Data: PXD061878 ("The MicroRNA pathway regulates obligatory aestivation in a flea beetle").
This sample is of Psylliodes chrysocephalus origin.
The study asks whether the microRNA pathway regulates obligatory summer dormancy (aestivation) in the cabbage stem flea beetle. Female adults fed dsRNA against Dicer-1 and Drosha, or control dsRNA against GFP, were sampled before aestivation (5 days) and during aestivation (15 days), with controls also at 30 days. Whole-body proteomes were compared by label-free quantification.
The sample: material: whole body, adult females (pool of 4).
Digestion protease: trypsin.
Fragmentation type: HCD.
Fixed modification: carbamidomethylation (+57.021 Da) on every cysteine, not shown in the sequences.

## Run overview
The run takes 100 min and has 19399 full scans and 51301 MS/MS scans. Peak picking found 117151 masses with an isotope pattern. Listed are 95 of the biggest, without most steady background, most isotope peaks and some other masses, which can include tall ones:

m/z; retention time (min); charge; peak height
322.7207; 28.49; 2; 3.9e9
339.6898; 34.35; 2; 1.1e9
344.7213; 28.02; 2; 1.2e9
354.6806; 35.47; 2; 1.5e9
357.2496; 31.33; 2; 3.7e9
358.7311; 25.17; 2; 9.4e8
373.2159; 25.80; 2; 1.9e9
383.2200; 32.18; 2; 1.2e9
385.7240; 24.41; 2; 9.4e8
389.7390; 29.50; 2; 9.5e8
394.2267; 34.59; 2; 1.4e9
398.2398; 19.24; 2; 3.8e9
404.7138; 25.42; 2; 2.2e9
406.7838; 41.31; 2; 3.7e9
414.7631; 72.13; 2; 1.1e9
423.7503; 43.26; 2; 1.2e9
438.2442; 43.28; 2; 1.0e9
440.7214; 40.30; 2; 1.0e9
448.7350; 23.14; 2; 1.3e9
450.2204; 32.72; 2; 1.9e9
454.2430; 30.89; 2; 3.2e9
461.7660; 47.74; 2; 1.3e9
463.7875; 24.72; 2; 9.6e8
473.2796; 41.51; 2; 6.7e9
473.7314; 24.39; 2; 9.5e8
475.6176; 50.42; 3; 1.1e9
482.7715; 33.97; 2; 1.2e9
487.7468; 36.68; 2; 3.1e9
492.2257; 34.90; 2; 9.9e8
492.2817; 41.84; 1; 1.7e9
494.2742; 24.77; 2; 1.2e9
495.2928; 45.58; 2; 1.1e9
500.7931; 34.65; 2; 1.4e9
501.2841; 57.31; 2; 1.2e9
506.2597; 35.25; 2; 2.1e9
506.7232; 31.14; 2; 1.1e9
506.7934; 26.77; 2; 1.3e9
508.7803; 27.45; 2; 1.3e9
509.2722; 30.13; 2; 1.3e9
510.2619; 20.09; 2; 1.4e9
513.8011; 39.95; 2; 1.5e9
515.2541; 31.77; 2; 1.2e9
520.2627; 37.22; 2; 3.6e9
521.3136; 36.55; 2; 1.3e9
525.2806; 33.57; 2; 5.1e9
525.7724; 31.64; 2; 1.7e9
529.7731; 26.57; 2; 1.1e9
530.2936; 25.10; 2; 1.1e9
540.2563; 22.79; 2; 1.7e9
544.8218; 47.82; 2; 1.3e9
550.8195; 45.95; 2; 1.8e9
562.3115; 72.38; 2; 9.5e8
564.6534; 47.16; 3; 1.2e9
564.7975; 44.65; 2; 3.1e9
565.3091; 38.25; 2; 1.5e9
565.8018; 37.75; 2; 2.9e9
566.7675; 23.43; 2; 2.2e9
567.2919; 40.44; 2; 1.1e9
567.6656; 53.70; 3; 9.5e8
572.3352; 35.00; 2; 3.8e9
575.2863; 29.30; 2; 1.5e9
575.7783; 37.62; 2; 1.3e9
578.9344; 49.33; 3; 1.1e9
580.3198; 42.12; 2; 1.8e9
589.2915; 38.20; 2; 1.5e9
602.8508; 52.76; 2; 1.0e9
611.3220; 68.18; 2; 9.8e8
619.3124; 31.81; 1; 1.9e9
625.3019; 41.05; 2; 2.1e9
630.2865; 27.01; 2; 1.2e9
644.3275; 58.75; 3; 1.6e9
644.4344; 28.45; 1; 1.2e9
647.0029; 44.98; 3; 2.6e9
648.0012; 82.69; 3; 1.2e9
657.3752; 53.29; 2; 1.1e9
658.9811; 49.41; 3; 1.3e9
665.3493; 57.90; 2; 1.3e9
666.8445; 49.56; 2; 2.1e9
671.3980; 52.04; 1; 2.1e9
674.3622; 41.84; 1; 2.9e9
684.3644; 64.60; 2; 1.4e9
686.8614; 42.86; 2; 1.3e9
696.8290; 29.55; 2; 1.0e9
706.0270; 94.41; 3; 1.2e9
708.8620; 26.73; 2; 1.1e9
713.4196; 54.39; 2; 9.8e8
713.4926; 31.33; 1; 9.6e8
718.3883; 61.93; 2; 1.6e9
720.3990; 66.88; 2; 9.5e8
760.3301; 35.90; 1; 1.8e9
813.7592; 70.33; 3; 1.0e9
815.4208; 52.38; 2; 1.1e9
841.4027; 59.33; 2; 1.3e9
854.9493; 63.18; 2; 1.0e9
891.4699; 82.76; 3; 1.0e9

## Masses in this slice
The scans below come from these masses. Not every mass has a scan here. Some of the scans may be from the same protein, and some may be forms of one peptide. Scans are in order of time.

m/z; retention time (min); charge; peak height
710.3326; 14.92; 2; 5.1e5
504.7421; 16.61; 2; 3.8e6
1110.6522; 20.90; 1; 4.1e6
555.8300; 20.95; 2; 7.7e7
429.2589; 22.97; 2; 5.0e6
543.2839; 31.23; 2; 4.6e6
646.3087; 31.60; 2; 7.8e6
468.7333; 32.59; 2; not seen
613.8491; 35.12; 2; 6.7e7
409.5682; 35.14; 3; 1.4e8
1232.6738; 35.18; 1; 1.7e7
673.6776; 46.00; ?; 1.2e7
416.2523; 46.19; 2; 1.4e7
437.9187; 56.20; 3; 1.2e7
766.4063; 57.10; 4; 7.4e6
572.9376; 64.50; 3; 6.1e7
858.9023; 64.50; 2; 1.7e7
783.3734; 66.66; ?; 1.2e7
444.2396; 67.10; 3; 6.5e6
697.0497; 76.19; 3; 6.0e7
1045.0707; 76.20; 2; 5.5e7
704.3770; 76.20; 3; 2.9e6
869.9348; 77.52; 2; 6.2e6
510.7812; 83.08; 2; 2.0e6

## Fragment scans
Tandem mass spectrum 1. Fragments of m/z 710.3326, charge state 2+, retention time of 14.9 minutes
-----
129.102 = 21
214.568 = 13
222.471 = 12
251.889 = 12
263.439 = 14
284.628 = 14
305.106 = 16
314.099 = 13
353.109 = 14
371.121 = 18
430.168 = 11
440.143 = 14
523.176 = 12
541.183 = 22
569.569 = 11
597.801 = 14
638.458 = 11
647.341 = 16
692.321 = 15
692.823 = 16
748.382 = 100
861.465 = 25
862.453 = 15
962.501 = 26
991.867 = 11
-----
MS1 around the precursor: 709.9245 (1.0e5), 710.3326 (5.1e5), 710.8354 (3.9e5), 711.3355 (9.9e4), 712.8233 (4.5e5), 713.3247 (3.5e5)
Labelled peaks: 129.10 y1-18; 314.10 b3; 353.11 b4-18; 371.12 b4; 440.14 b5-18; 541.18 b6-18; 647.34 y5; 748.38 y6; 861.47 y7; 962.50 y8
Match: [Gln->pyro-Glu]-QDSGSTITQDKEK (90%)
From: SHSP domain-containing protein (PSYICH_LOCUS8704, A0A9P0GCU5)

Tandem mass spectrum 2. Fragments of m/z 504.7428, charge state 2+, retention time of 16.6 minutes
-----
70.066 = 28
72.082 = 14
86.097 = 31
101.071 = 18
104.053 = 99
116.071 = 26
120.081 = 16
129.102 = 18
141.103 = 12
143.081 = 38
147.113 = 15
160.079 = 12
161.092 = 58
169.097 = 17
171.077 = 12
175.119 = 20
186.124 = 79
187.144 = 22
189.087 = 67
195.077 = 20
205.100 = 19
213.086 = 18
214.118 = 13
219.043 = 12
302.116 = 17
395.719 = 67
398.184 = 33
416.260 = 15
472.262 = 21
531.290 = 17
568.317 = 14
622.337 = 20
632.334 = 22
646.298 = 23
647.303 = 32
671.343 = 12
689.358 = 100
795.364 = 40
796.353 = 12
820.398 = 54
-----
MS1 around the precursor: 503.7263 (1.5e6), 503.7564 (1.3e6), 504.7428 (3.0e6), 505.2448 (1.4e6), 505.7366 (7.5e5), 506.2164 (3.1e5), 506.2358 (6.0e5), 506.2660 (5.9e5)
Labelled peaks: 86.10 Imm-L/I; 101.07 Imm-Q; 104.05 Imm-M; 161.09 a2; 171.08 b2-18; 175.12 y1; 189.09 b2; 302.12 b3-18; 416.26 y3; 531.29 y4; 632.33 y5; 671.34 y6-18; 689.36 y6; 820.40 y7
Match: STMGTDIQR (99%)
From: SHSP domain-containing protein (PSYICH_LOCUS8704, A0A9P0GCU5)

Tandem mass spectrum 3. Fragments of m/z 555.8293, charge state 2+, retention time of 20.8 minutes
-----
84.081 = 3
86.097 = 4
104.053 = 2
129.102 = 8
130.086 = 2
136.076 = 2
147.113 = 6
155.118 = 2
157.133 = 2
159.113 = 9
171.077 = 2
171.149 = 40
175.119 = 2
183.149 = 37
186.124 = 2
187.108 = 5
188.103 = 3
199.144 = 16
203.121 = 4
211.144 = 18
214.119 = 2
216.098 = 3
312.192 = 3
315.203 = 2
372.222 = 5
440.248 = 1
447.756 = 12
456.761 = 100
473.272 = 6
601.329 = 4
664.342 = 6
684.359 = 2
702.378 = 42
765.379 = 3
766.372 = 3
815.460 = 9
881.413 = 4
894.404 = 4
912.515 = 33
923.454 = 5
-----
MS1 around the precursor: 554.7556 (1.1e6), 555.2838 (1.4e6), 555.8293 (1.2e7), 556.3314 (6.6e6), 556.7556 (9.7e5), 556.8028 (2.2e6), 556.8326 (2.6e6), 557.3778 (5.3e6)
Labelled peaks: 84.08 Imm-K-17; 86.10 Imm-L/I; 129.10 y1-18; 130.09 y1-17; 147.11 y1; 171.15 a2; 183.15 PI-28 internal; 199.14 b2; 211.14 PI internal; 312.19 PIT internal; 315.20 y3; 372.22 y4; 440.25 PITQ internal; 447.76 y9-18^2+; 456.76 y9^2+; 473.27 y5; 601.33 y6; 702.38 y7; 815.46 y8; 912.52 y9
Match: VVPITQTGPAK (99%)
From: SHSP domain-containing protein (PSYICH_LOCUS8704, A0A9P0GCU5)

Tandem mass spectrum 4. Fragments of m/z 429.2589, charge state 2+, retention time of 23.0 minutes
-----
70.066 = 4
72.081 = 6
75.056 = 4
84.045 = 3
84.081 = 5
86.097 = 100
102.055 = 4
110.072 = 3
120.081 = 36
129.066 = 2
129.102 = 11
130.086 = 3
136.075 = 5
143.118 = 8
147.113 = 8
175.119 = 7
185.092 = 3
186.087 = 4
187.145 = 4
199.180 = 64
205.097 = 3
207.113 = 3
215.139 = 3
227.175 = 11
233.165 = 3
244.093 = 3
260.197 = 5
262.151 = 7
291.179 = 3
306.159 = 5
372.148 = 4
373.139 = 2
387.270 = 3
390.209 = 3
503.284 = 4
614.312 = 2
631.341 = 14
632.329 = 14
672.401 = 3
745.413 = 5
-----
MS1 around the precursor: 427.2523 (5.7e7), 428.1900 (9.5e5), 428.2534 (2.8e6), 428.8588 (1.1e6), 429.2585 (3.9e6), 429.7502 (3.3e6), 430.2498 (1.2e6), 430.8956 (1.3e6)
Labelled peaks: 84.05 Imm-E-18; 84.08 Imm-K-17; 86.10 Imm-L/I; 102.06 Imm-E; 129.07 GA internal; 129.10 y1-18; 130.09 y1-17; 147.11 y1; 186.09 AN internal; 199.18 a2; 227.18 b2; 244.09 NE internal; 260.20 y2; 372.15 GANE internal; 503.28 y4; 614.31 y6-17; 631.34 y6
Match: LIGANEIK (65%); else something unlisted (35%)
From: L-2-hydroxyglutarate dehydrogenase, mitochondrial (PSYICH_LOCUS177, A0A9P0C852), if the peptide is right

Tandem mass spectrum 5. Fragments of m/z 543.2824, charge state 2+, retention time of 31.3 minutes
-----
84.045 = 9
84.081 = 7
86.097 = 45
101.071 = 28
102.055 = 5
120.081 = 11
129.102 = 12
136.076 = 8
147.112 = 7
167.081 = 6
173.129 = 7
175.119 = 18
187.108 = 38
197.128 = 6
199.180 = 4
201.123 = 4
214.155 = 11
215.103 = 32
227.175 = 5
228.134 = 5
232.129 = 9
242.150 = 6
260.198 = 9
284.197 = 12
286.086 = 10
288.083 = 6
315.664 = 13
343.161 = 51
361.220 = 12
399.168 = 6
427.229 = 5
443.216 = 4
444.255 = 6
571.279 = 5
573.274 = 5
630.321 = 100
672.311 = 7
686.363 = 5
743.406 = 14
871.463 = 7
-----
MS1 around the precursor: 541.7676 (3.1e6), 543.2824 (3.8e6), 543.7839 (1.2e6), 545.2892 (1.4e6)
Labelled peaks: 84.05 Imm-Q-17; 86.10 Imm-L/I; 101.07 Imm-Q; 175.12 y1; 187.11 a2; 214.16 QI-28 internal; 215.10 b2; 228.13 VQ internal; 242.15 QI internal; 315.66 y6^2+; 343.16 b3; 361.22 y3; 427.23 y8-18^2+; 630.32 y6; 743.41 y7; 871.46 y8
Match: DVQIPGDVSR (99%)
From: Uncharacterized protein (PSYICH_LOCUS5299, A0A9P0CQF9)

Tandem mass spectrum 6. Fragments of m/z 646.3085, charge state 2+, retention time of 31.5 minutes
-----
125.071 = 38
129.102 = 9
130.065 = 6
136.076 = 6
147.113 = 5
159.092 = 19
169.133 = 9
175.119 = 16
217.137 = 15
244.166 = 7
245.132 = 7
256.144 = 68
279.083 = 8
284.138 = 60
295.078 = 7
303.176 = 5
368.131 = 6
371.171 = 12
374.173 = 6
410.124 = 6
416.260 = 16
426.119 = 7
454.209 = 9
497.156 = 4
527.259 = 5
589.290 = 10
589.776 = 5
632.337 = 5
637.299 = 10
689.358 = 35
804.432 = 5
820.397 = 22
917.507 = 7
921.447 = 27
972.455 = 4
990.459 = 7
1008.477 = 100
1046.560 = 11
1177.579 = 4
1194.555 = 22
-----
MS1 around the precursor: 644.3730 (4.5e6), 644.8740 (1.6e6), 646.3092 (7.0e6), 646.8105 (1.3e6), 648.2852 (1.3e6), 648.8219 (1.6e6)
Compared with scan 2, this peptide measures about 283.13 Da heavier. Shared peaks include that scan's y1, y3, y5, y6 and y7.
Labelled peaks: 159.09 Imm-W; 175.12 y1; 256.14 a2; 284.14 b2; 303.18 y2; 371.17 b3; 416.26 y3; 454.21 b4-18; 632.34 y5; 637.30 prec-18^2+; 689.36 y6; 820.40 y7; 921.45 y8; 990.46 y9-18; 1008.48 y9; 1194.56 y10
Match: PWSTMGTDIQR (99%)
From: SHSP domain-containing protein (PSYICH_LOCUS8704, A0A9P0GCU5)

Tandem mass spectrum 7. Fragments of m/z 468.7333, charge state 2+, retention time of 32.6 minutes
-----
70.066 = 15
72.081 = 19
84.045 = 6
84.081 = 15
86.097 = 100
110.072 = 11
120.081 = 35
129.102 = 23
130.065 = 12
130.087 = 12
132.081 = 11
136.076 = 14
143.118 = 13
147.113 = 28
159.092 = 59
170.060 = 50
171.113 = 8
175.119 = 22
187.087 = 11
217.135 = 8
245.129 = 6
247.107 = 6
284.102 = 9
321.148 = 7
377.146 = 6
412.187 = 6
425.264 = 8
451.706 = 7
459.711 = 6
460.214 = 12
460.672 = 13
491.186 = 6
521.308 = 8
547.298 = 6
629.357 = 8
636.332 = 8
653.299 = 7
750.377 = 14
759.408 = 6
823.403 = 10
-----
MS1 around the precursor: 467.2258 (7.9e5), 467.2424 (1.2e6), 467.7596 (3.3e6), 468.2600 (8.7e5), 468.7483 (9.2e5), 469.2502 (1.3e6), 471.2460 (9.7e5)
Labelled peaks: 84.08 Imm-K-17; 86.10 Imm-L/I; 120.08 Imm-F; 129.10 y1-18; 130.09 y1-17; 147.11 y1; 159.09 Imm-W; 284.10 b2-17; 377.15 NDF internal; 460.21 prec-17^2+; 491.19 NDFN internal; 521.31 y4; 636.33 y5; 750.38 y6
Match: WNDFNIK (99%)
From: L-2-hydroxyglutarate dehydrogenase, mitochondrial (PSYICH_LOCUS177, A0A9P0C852)

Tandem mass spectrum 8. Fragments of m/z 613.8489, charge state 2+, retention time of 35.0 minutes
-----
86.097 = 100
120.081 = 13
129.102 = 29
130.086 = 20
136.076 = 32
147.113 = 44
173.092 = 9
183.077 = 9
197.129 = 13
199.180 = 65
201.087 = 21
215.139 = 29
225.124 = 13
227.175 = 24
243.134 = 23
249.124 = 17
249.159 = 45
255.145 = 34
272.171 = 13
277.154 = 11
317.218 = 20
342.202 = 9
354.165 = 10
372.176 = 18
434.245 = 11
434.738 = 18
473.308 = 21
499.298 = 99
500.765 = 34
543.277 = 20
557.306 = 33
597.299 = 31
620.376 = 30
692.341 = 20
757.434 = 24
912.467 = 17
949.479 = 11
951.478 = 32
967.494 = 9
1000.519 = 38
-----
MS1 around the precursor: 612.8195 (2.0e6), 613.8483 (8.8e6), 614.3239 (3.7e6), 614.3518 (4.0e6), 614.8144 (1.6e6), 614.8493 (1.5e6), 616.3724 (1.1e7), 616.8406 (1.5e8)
Labelled peaks: 86.10 Imm-L/I; 120.08 Imm-F; 129.10 y1-18; 130.09 y1-17; 147.11 y1; 199.18 a2; 227.18 b2; 317.22 y3; 342.20 b3; 434.74 y8-17^2+; 473.31 y5; 500.77 y9^2+; 557.31 y10^2+; 620.38 y6; 757.43 y7; 967.49 b9; 1000.52 y9
Match: LLDQHFGVGLK (99%)
From: SHSP domain-containing protein (PSYICH_LOCUS8704, A0A9P0GCU5)

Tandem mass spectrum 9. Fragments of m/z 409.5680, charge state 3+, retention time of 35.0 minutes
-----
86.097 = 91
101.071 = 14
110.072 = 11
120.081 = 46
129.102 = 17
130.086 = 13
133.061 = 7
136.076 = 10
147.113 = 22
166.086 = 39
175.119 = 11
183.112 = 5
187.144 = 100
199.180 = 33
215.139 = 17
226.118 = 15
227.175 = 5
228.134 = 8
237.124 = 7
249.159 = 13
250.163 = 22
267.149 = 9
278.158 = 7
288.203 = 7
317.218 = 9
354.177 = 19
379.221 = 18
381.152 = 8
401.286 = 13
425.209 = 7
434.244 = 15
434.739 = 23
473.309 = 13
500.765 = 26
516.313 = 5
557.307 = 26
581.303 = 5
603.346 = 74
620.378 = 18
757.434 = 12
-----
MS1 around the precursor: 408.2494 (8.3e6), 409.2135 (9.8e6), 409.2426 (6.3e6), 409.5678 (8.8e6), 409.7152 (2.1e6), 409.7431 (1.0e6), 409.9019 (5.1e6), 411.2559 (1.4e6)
The same neutral mass as scan 8, at another charge and at about the same time. Shared peaks include that scan's b2, y1, y3, y5, y6, y7, y9^2+ and y10^2+.
Labelled peaks: 86.10 Imm-L/I; 101.07 Imm-Q; 110.07 Imm-H; 120.08 Imm-F; 129.10 y1-18; 130.09 y1-17; 147.11 y1; 199.18 a2; 227.18 b2; 317.22 y3; 379.22 y7^2+; 381.15 DQH internal; 434.74 y8-17^2+; 473.31 y5; 500.77 y9^2+; 557.31 y10^2+; 603.35 y6-17; 620.38 y6; 757.43 y7
Match: LLDQHFGVGLK (99%)
From: SHSP domain-containing protein (PSYICH_LOCUS8704, A0A9P0GCU5)

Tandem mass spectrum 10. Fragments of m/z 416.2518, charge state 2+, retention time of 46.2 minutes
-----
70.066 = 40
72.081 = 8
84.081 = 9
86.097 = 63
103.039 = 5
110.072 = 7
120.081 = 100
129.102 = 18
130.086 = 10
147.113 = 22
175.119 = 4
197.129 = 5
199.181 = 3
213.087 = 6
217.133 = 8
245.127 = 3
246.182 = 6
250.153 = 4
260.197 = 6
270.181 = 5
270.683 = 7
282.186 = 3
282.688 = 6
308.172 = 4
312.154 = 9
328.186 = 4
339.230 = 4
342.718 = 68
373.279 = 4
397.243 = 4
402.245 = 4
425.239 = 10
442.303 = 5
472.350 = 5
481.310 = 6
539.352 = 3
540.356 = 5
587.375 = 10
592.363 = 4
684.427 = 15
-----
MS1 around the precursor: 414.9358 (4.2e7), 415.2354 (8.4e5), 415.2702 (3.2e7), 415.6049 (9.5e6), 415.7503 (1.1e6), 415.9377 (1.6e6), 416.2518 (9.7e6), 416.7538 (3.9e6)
Labelled peaks: 70.07 Imm-P; 72.08 Imm-V; 84.08 Imm-K-17; 86.10 Imm-L/I; 120.08 Imm-F; 129.10 y1-18; 130.09 y1-17; 147.11 y1; 213.09 PD internal; 217.13 a2; 245.13 b2; 260.20 y2; 312.15 PDV internal; 328.19 DVL internal; 342.72 y6^2+; 373.28 y3; 425.24 PDVL internal; 472.35 y4; 587.38 y5; 684.43 y6
Match: FPDVLLK (99%)
From: Probable arginine--tRNA ligase, cytoplasmic (PSYICH_LOCUS12745, A0A9P0D8P0)

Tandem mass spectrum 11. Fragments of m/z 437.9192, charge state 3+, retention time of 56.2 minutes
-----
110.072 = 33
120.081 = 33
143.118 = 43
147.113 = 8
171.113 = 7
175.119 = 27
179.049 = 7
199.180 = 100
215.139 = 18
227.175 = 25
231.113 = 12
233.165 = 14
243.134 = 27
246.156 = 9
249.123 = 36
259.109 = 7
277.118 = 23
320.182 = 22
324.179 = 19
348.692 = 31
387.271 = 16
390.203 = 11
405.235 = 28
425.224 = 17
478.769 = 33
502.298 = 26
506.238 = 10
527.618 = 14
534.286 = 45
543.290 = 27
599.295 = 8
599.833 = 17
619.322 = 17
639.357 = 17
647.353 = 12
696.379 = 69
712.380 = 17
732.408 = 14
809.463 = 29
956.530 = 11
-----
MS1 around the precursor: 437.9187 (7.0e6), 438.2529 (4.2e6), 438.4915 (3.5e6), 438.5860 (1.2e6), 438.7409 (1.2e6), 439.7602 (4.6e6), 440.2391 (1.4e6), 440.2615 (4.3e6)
Labelled peaks: 110.07 Imm-H; 120.08 Imm-F; 143.12 LG-28 internal; 171.11 LG internal; 175.12 y1; 199.18 a2; 215.14 LE-28 internal; 227.18 b2; 243.13 LE internal; 249.12 EF-28 internal; 259.11 EF-18 internal; 277.12 EF internal; 320.18 y5^2+; 348.69 y6^2+; 387.27 y3; 390.20 LEF internal; 405.24 y7^2+; 478.77 y8^2+; 502.30 y4; 534.29 y9-18^2+; 543.29 y9^2+; 599.83 y10^2+; 639.36 y5; 696.38 y6; 809.46 y7; 956.53 y8
Match: LLEFLGHDVLR (99%)
From: Probable arginine--tRNA ligase, cytoplasmic (PSYICH_LOCUS12745, A0A9P0D8P0)

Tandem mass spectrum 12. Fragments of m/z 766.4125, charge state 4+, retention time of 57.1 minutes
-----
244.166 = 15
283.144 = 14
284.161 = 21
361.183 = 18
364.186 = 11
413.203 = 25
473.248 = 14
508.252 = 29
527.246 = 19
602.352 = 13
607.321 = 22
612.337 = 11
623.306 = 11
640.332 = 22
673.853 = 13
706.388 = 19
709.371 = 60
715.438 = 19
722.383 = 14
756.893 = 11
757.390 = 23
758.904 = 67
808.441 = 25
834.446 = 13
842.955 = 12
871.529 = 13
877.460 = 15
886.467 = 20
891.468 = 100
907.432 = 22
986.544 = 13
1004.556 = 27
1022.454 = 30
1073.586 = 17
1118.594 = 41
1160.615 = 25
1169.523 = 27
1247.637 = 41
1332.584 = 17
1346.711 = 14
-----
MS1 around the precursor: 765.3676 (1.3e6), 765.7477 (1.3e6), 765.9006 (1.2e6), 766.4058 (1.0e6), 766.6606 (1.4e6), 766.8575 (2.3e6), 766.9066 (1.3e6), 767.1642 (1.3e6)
Labelled peaks: 244.17 y2; 473.25 b12^3+; 602.35 y6; 673.85 b11^2+; 709.37 b12^2+; 715.44 y7; 758.90 b13^2+; 808.44 b14^2+; 842.96 b15-18^2+; 871.53 y9; 886.47 b16-18^2+; 986.54 y10; 1004.56 b8; 1073.59 y11; 1160.62 y12; 1346.71 b11
Match: RYVLPHTHDLNAVVSSLSSDGVLTVSAPK (90%)
From: SHSP domain-containing protein (PSYICH_LOCUS8704, A0A9P0GCU5)
Apparently also in the isolation window: SPVENLGQVVFGER [z=2] - 284.16 b3; 361.18 y3; 413.20 b4; 508.25 y4; 527.25 b5; 607.32 y5; 640.33 b6; 706.39 y6; 834.45 y7; 891.47 y8; 1118.59 y10; 1247.64 y11

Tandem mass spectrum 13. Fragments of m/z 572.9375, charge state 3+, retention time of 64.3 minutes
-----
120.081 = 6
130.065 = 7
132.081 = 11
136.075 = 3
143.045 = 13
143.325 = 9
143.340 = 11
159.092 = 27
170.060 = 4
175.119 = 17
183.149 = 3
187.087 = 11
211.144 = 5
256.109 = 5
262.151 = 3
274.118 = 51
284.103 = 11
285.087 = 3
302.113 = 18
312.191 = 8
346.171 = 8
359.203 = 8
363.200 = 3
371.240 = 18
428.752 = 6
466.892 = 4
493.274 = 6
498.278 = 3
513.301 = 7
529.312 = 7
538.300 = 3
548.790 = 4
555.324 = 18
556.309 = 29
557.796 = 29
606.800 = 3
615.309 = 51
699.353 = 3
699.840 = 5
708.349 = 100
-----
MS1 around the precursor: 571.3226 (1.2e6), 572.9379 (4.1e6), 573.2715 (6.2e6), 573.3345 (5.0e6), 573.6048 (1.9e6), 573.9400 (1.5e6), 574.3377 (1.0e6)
Labelled peaks: 159.09 Imm-W; 175.12 y1; 262.15 y2; 274.12 a2; 284.10 b2-18; 302.11 b2; 359.20 y3; 371.24 y6^2+; 428.75 y7^2+; 493.27 y8^2+; 498.28 y4-17; 548.79 y9-18^2+; 557.80 y9^2+; 606.80 y10-17^2+; 615.31 y10^2+; 699.84 y11-17^2+; 708.35 y11^2+
Match: DWWDEEDLLRPSR (99%)
From: SHSP domain-containing protein (PSYICH_LOCUS8704, A0A9P0GCU5)

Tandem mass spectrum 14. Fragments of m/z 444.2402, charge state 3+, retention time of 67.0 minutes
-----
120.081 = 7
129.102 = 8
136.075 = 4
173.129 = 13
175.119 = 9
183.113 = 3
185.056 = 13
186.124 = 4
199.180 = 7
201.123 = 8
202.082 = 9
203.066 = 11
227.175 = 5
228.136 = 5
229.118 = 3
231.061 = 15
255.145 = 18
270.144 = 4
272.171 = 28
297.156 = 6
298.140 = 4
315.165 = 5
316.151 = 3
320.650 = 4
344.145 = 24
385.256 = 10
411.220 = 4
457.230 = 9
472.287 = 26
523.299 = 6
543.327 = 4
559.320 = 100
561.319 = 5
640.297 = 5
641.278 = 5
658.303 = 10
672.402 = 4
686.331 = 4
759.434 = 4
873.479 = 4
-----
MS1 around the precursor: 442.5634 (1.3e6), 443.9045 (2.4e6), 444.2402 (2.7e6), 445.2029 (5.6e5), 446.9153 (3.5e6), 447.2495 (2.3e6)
Labelled peaks: 173.13 SL-28 internal; 175.12 y1; 183.11 SL-18 internal; 199.18 LL-28 internal; 201.12 SL internal; 202.08 NS internal; 203.07 a2; 227.18 LL internal; 228.14 y4-17^2+; 229.12 DL internal; 231.06 b2; 255.15 y2-17; 272.17 y2; 297.16 LNS-18 internal; 315.17 LNS internal; 316.15 a3; 344.15 b3; 385.26 y3; 457.23 b4; 472.29 y4; 559.32 y5; 640.30 b6-18; 641.28 b6-17; 658.30 b6; 672.40 y6; 759.43 y7; 873.48 y8
Match: DDLLNSLSSIPR at M+1 (99%)
From: SHSP domain-containing protein (PSYICH_LOCUS8704, A0A9P0GCU5)

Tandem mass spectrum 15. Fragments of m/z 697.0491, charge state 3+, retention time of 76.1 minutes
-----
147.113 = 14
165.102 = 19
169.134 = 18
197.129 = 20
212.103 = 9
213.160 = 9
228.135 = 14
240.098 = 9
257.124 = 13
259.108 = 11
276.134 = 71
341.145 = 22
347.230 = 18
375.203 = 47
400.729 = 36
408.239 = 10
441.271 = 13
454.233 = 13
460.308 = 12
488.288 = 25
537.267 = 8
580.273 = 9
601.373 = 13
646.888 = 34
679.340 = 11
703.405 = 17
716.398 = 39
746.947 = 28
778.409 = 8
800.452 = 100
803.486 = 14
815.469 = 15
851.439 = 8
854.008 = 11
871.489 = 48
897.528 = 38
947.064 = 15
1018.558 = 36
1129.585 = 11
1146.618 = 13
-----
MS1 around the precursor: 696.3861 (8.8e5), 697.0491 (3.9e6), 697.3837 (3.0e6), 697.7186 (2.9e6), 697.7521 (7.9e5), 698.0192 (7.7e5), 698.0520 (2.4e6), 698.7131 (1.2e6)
Labelled peaks: 147.11 y1; 212.10 PN internal; 213.16 VI internal; 228.14 QV internal; 257.12 QQ internal; 259.11 b2-17; 276.13 b2; 341.15 PNE internal; 347.23 y3; 375.20 b3; 400.73 y7^2+; 441.27 VILD internal; 454.23 PNEI internal; 488.29 b4; 601.37 b5; 703.41 y6; 716.40 b6; 800.45 y7; 815.47 b7; 871.49 y8; 1018.56 y9; 1129.59 y10-17; 1146.62 y10
Match: FQVILDVQQFAPNEITVK (99%)
From: SHSP domain-containing protein (PSYICH_LOCUS8704, A0A9P0GCU5)

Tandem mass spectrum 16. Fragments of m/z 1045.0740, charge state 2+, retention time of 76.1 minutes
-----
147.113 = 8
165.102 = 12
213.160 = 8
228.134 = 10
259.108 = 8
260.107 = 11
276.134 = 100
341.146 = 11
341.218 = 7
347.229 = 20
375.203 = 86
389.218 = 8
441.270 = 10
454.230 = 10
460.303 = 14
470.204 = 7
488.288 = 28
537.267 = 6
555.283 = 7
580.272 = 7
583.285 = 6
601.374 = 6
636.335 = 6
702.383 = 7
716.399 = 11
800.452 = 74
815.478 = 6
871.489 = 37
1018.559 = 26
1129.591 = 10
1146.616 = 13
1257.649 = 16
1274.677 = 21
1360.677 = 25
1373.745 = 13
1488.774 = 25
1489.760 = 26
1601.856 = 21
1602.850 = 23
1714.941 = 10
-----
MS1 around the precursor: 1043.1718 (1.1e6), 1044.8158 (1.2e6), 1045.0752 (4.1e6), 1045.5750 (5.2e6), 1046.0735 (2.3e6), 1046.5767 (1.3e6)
The same neutral mass as scan 15, in a different charge state and at about the same time. Recurring here: that scan's b5, b6, y1, y3, y7, y8, y9 and y10.
Labelled peaks: 147.11 y1; 213.16 VI internal; 228.13 QV internal; 259.11 b2-17; 276.13 b2; 341.15 PNE internal; 341.22 QVI internal; 347.23 y3; 375.20 b3; 441.27 VILD internal; 454.23 PNEI internal; 488.29 b4; 601.37 b5; 716.40 b6; 800.45 y7; 871.49 y8; 1018.56 y9; 1129.59 y10-17; 1146.62 y10; 1257.65 y11-17; 1274.68 y11; 1373.75 y12; 1488.77 y13; 1601.86 y14; 1602.85 y14 isotope; 1714.94 y15
Match: FQVILDVQQFAPNEITVK (99%)
From: SHSP domain-containing protein (PSYICH_LOCUS8704, A0A9P0GCU5)

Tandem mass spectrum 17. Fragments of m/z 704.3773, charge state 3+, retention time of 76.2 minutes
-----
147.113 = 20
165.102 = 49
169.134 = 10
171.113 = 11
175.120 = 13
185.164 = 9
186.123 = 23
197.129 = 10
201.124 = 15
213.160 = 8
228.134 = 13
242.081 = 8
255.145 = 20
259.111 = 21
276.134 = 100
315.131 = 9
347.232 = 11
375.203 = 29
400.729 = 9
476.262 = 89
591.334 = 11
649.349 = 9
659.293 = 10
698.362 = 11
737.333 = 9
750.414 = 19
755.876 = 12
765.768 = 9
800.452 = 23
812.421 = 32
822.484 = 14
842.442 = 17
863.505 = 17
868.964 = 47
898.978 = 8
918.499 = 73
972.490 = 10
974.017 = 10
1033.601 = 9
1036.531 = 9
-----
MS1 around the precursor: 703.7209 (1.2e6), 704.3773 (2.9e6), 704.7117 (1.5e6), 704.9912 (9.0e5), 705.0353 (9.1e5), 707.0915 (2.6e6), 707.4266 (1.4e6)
Labelled peaks: 147.11 y1; 185.16 VI-28 internal; 201.12 TV internal; 213.16 VI internal; 228.13 QV internal; 259.11 b2-17; 276.13 b2; 347.23 y3; 375.20 b3; 400.73 y7^2+; 755.88 y13^2+; 800.45 y7; 812.42 y14^2+; 868.96 y15^2+; 918.50 y16^2+; 974.02 y17-17^2+
Match: FQVILDVQQFAPNEITVK, carrying a sodium ion in place of a proton (+21.982 Da) at an undetermined site (40%); else something unlisted (60%)
From: SHSP domain-containing protein (PSYICH_LOCUS8704, A0A9P0GCU5), if the peptide is right

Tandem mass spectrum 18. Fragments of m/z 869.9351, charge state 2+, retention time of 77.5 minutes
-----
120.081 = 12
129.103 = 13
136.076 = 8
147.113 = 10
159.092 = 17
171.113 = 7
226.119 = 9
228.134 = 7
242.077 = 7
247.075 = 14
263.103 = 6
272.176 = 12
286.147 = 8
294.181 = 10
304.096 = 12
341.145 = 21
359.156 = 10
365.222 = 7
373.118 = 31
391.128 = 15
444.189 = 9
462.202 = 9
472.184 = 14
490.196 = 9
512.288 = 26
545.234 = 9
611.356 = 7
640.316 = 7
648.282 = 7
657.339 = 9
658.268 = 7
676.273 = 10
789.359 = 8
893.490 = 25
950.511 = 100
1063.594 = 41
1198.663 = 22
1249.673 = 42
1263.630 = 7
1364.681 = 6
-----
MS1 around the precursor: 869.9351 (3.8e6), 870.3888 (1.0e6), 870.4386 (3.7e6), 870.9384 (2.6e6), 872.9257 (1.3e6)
Labelled peaks: 120.08 Imm-F; 129.10 y1-18; 147.11 y1; 159.09 Imm-W; 171.11 IG internal; 247.08 b2; 294.18 y2; 304.10 b3; 359.16 DGSV internal; 365.22 y3; 373.12 b4-18; 391.13 b4; 462.20 a5; 472.18 b5-18; 490.20 b5; 512.29 y4; 611.36 y5; 648.28 a6; 658.27 b6-18; 676.27 b6; 789.36 b7; 893.49 y8; 950.51 y9; 1063.59 y10; 1249.67 y11
Match: MDGSVWIGPNAVFAFK (99%)
From: L-2-hydroxyglutarate dehydrogenase, mitochondrial (PSYICH_LOCUS177, A0A9P0C852)

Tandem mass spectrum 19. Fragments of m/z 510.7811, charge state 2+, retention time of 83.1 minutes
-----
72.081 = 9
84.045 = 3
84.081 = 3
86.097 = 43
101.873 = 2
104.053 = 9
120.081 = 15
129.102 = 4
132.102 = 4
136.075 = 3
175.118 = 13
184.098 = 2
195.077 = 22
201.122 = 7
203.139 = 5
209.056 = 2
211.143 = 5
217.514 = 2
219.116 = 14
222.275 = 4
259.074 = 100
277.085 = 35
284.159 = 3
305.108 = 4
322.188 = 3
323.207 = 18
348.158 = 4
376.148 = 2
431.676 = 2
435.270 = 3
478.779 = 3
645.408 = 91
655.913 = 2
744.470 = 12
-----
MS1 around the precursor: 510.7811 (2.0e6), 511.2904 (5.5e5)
Labelled peaks: 72.08 Imm-V; 86.10 Imm-L/I; 104.05 Imm-M; 120.08 Imm-F; 175.12 y1; 211.14 PL internal; 259.07 b2-18; 277.09 b2; 322.19 y2; 323.21 y5^2+; 348.16 a3; 376.15 b3; 435.27 y3; 478.78 prec-64^2+; 645.41 y5; 744.47 y6
Match: [Acetyl]-SM[Oxidation]VPLLFR (99%)
From: SHSP domain-containing protein (PSYICH_LOCUS8704, A0A9P0GCU5)

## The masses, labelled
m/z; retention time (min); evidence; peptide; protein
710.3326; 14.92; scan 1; [Gln->pyro-Glu]-QDSGSTITQDKEK; SHSP domain-containing protein (A0A9P0GCU5)
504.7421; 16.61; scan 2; STMGTDIQR; SHSP domain-containing protein (A0A9P0GCU5)
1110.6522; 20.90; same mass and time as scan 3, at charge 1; VVPITQTGPAK; SHSP domain-containing protein (A0A9P0GCU5)
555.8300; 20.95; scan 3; VVPITQTGPAK; SHSP domain-containing protein (A0A9P0GCU5)
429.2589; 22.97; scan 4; LIGANEIK (uncertain); L-2-hydroxyglutarate dehydrogenase, mitochondrial (A0A9P0C852), if the peptide is right
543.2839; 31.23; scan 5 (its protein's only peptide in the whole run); DVQIPGDVSR; Uncharacterized protein (A0A9P0CQF9) (rests on one peptide)
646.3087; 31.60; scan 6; PWSTMGTDIQR; SHSP domain-containing protein (A0A9P0GCU5)
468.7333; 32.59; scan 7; WNDFNIK; L-2-hydroxyglutarate dehydrogenase, mitochondrial (A0A9P0C852)
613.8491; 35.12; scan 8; LLDQHFGVGLK; SHSP domain-containing protein (A0A9P0GCU5)
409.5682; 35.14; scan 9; LLDQHFGVGLK; SHSP domain-containing protein (A0A9P0GCU5)
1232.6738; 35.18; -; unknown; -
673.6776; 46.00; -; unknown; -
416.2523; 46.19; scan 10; FPDVLLK; Probable arginine--tRNA ligase, cytoplasmic (A0A9P0D8P0)
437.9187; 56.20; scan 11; LLEFLGHDVLR; Probable arginine--tRNA ligase, cytoplasmic (A0A9P0D8P0)
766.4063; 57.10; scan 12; RYVLPHTHDLNAVVSSLSSDGVLTVSAPK; SHSP domain-containing protein (A0A9P0GCU5)
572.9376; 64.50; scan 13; DWWDEEDLLRPSR; SHSP domain-containing protein (A0A9P0GCU5)
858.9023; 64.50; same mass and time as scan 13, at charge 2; DWWDEEDLLRPSR; SHSP domain-containing protein (A0A9P0GCU5)
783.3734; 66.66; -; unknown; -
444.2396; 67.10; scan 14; DDLLNSLSSIPR at M+1; SHSP domain-containing protein (A0A9P0GCU5)
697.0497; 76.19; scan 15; FQVILDVQQFAPNEITVK; SHSP domain-containing protein (A0A9P0GCU5)
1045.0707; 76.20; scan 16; FQVILDVQQFAPNEITVK; SHSP domain-containing protein (A0A9P0GCU5)
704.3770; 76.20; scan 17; FQVILDVQQFAPNEITVK plus a sodium ion in place of a proton (+21.982 Da), site not determined (only a guess); SHSP domain-containing protein (A0A9P0GCU5), if the peptide is right
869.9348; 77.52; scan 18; MDGSVWIGPNAVFAFK; L-2-hydroxyglutarate dehydrogenase, mitochondrial (A0A9P0C852)
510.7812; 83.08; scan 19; [Acetyl]-SM[Oxidation]VPLLFR; SHSP domain-containing protein (A0A9P0GCU5)

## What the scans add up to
- Scans 1, 2, 3, 6, 8, 9, 12, 13, 14, 15, 16 and 19: 10 peptides of SHSP domain-containing protein (PSYICH_LOCUS8704, A0A9P0GCU5). These scans cover residues 2-33, 35-46, 56-97, 126-154 and 165-175 of its 191 residues. Scan 17 may belong here too.
- Scans 7 and 18: 2 peptides of L-2-hydroxyglutarate dehydrogenase, mitochondrial (PSYICH_LOCUS177, A0A9P0C852). These scans cover residues 298-313 and 319-325 of its 460 residues. Scan 4 may belong here too.
- Scans 10 and 11: 2 peptides of Probable arginine--tRNA ligase, cytoplasmic (PSYICH_LOCUS12745, A0A9P0D8P0). These scans cover residues 234-244 and 590-596 of its 668 residues.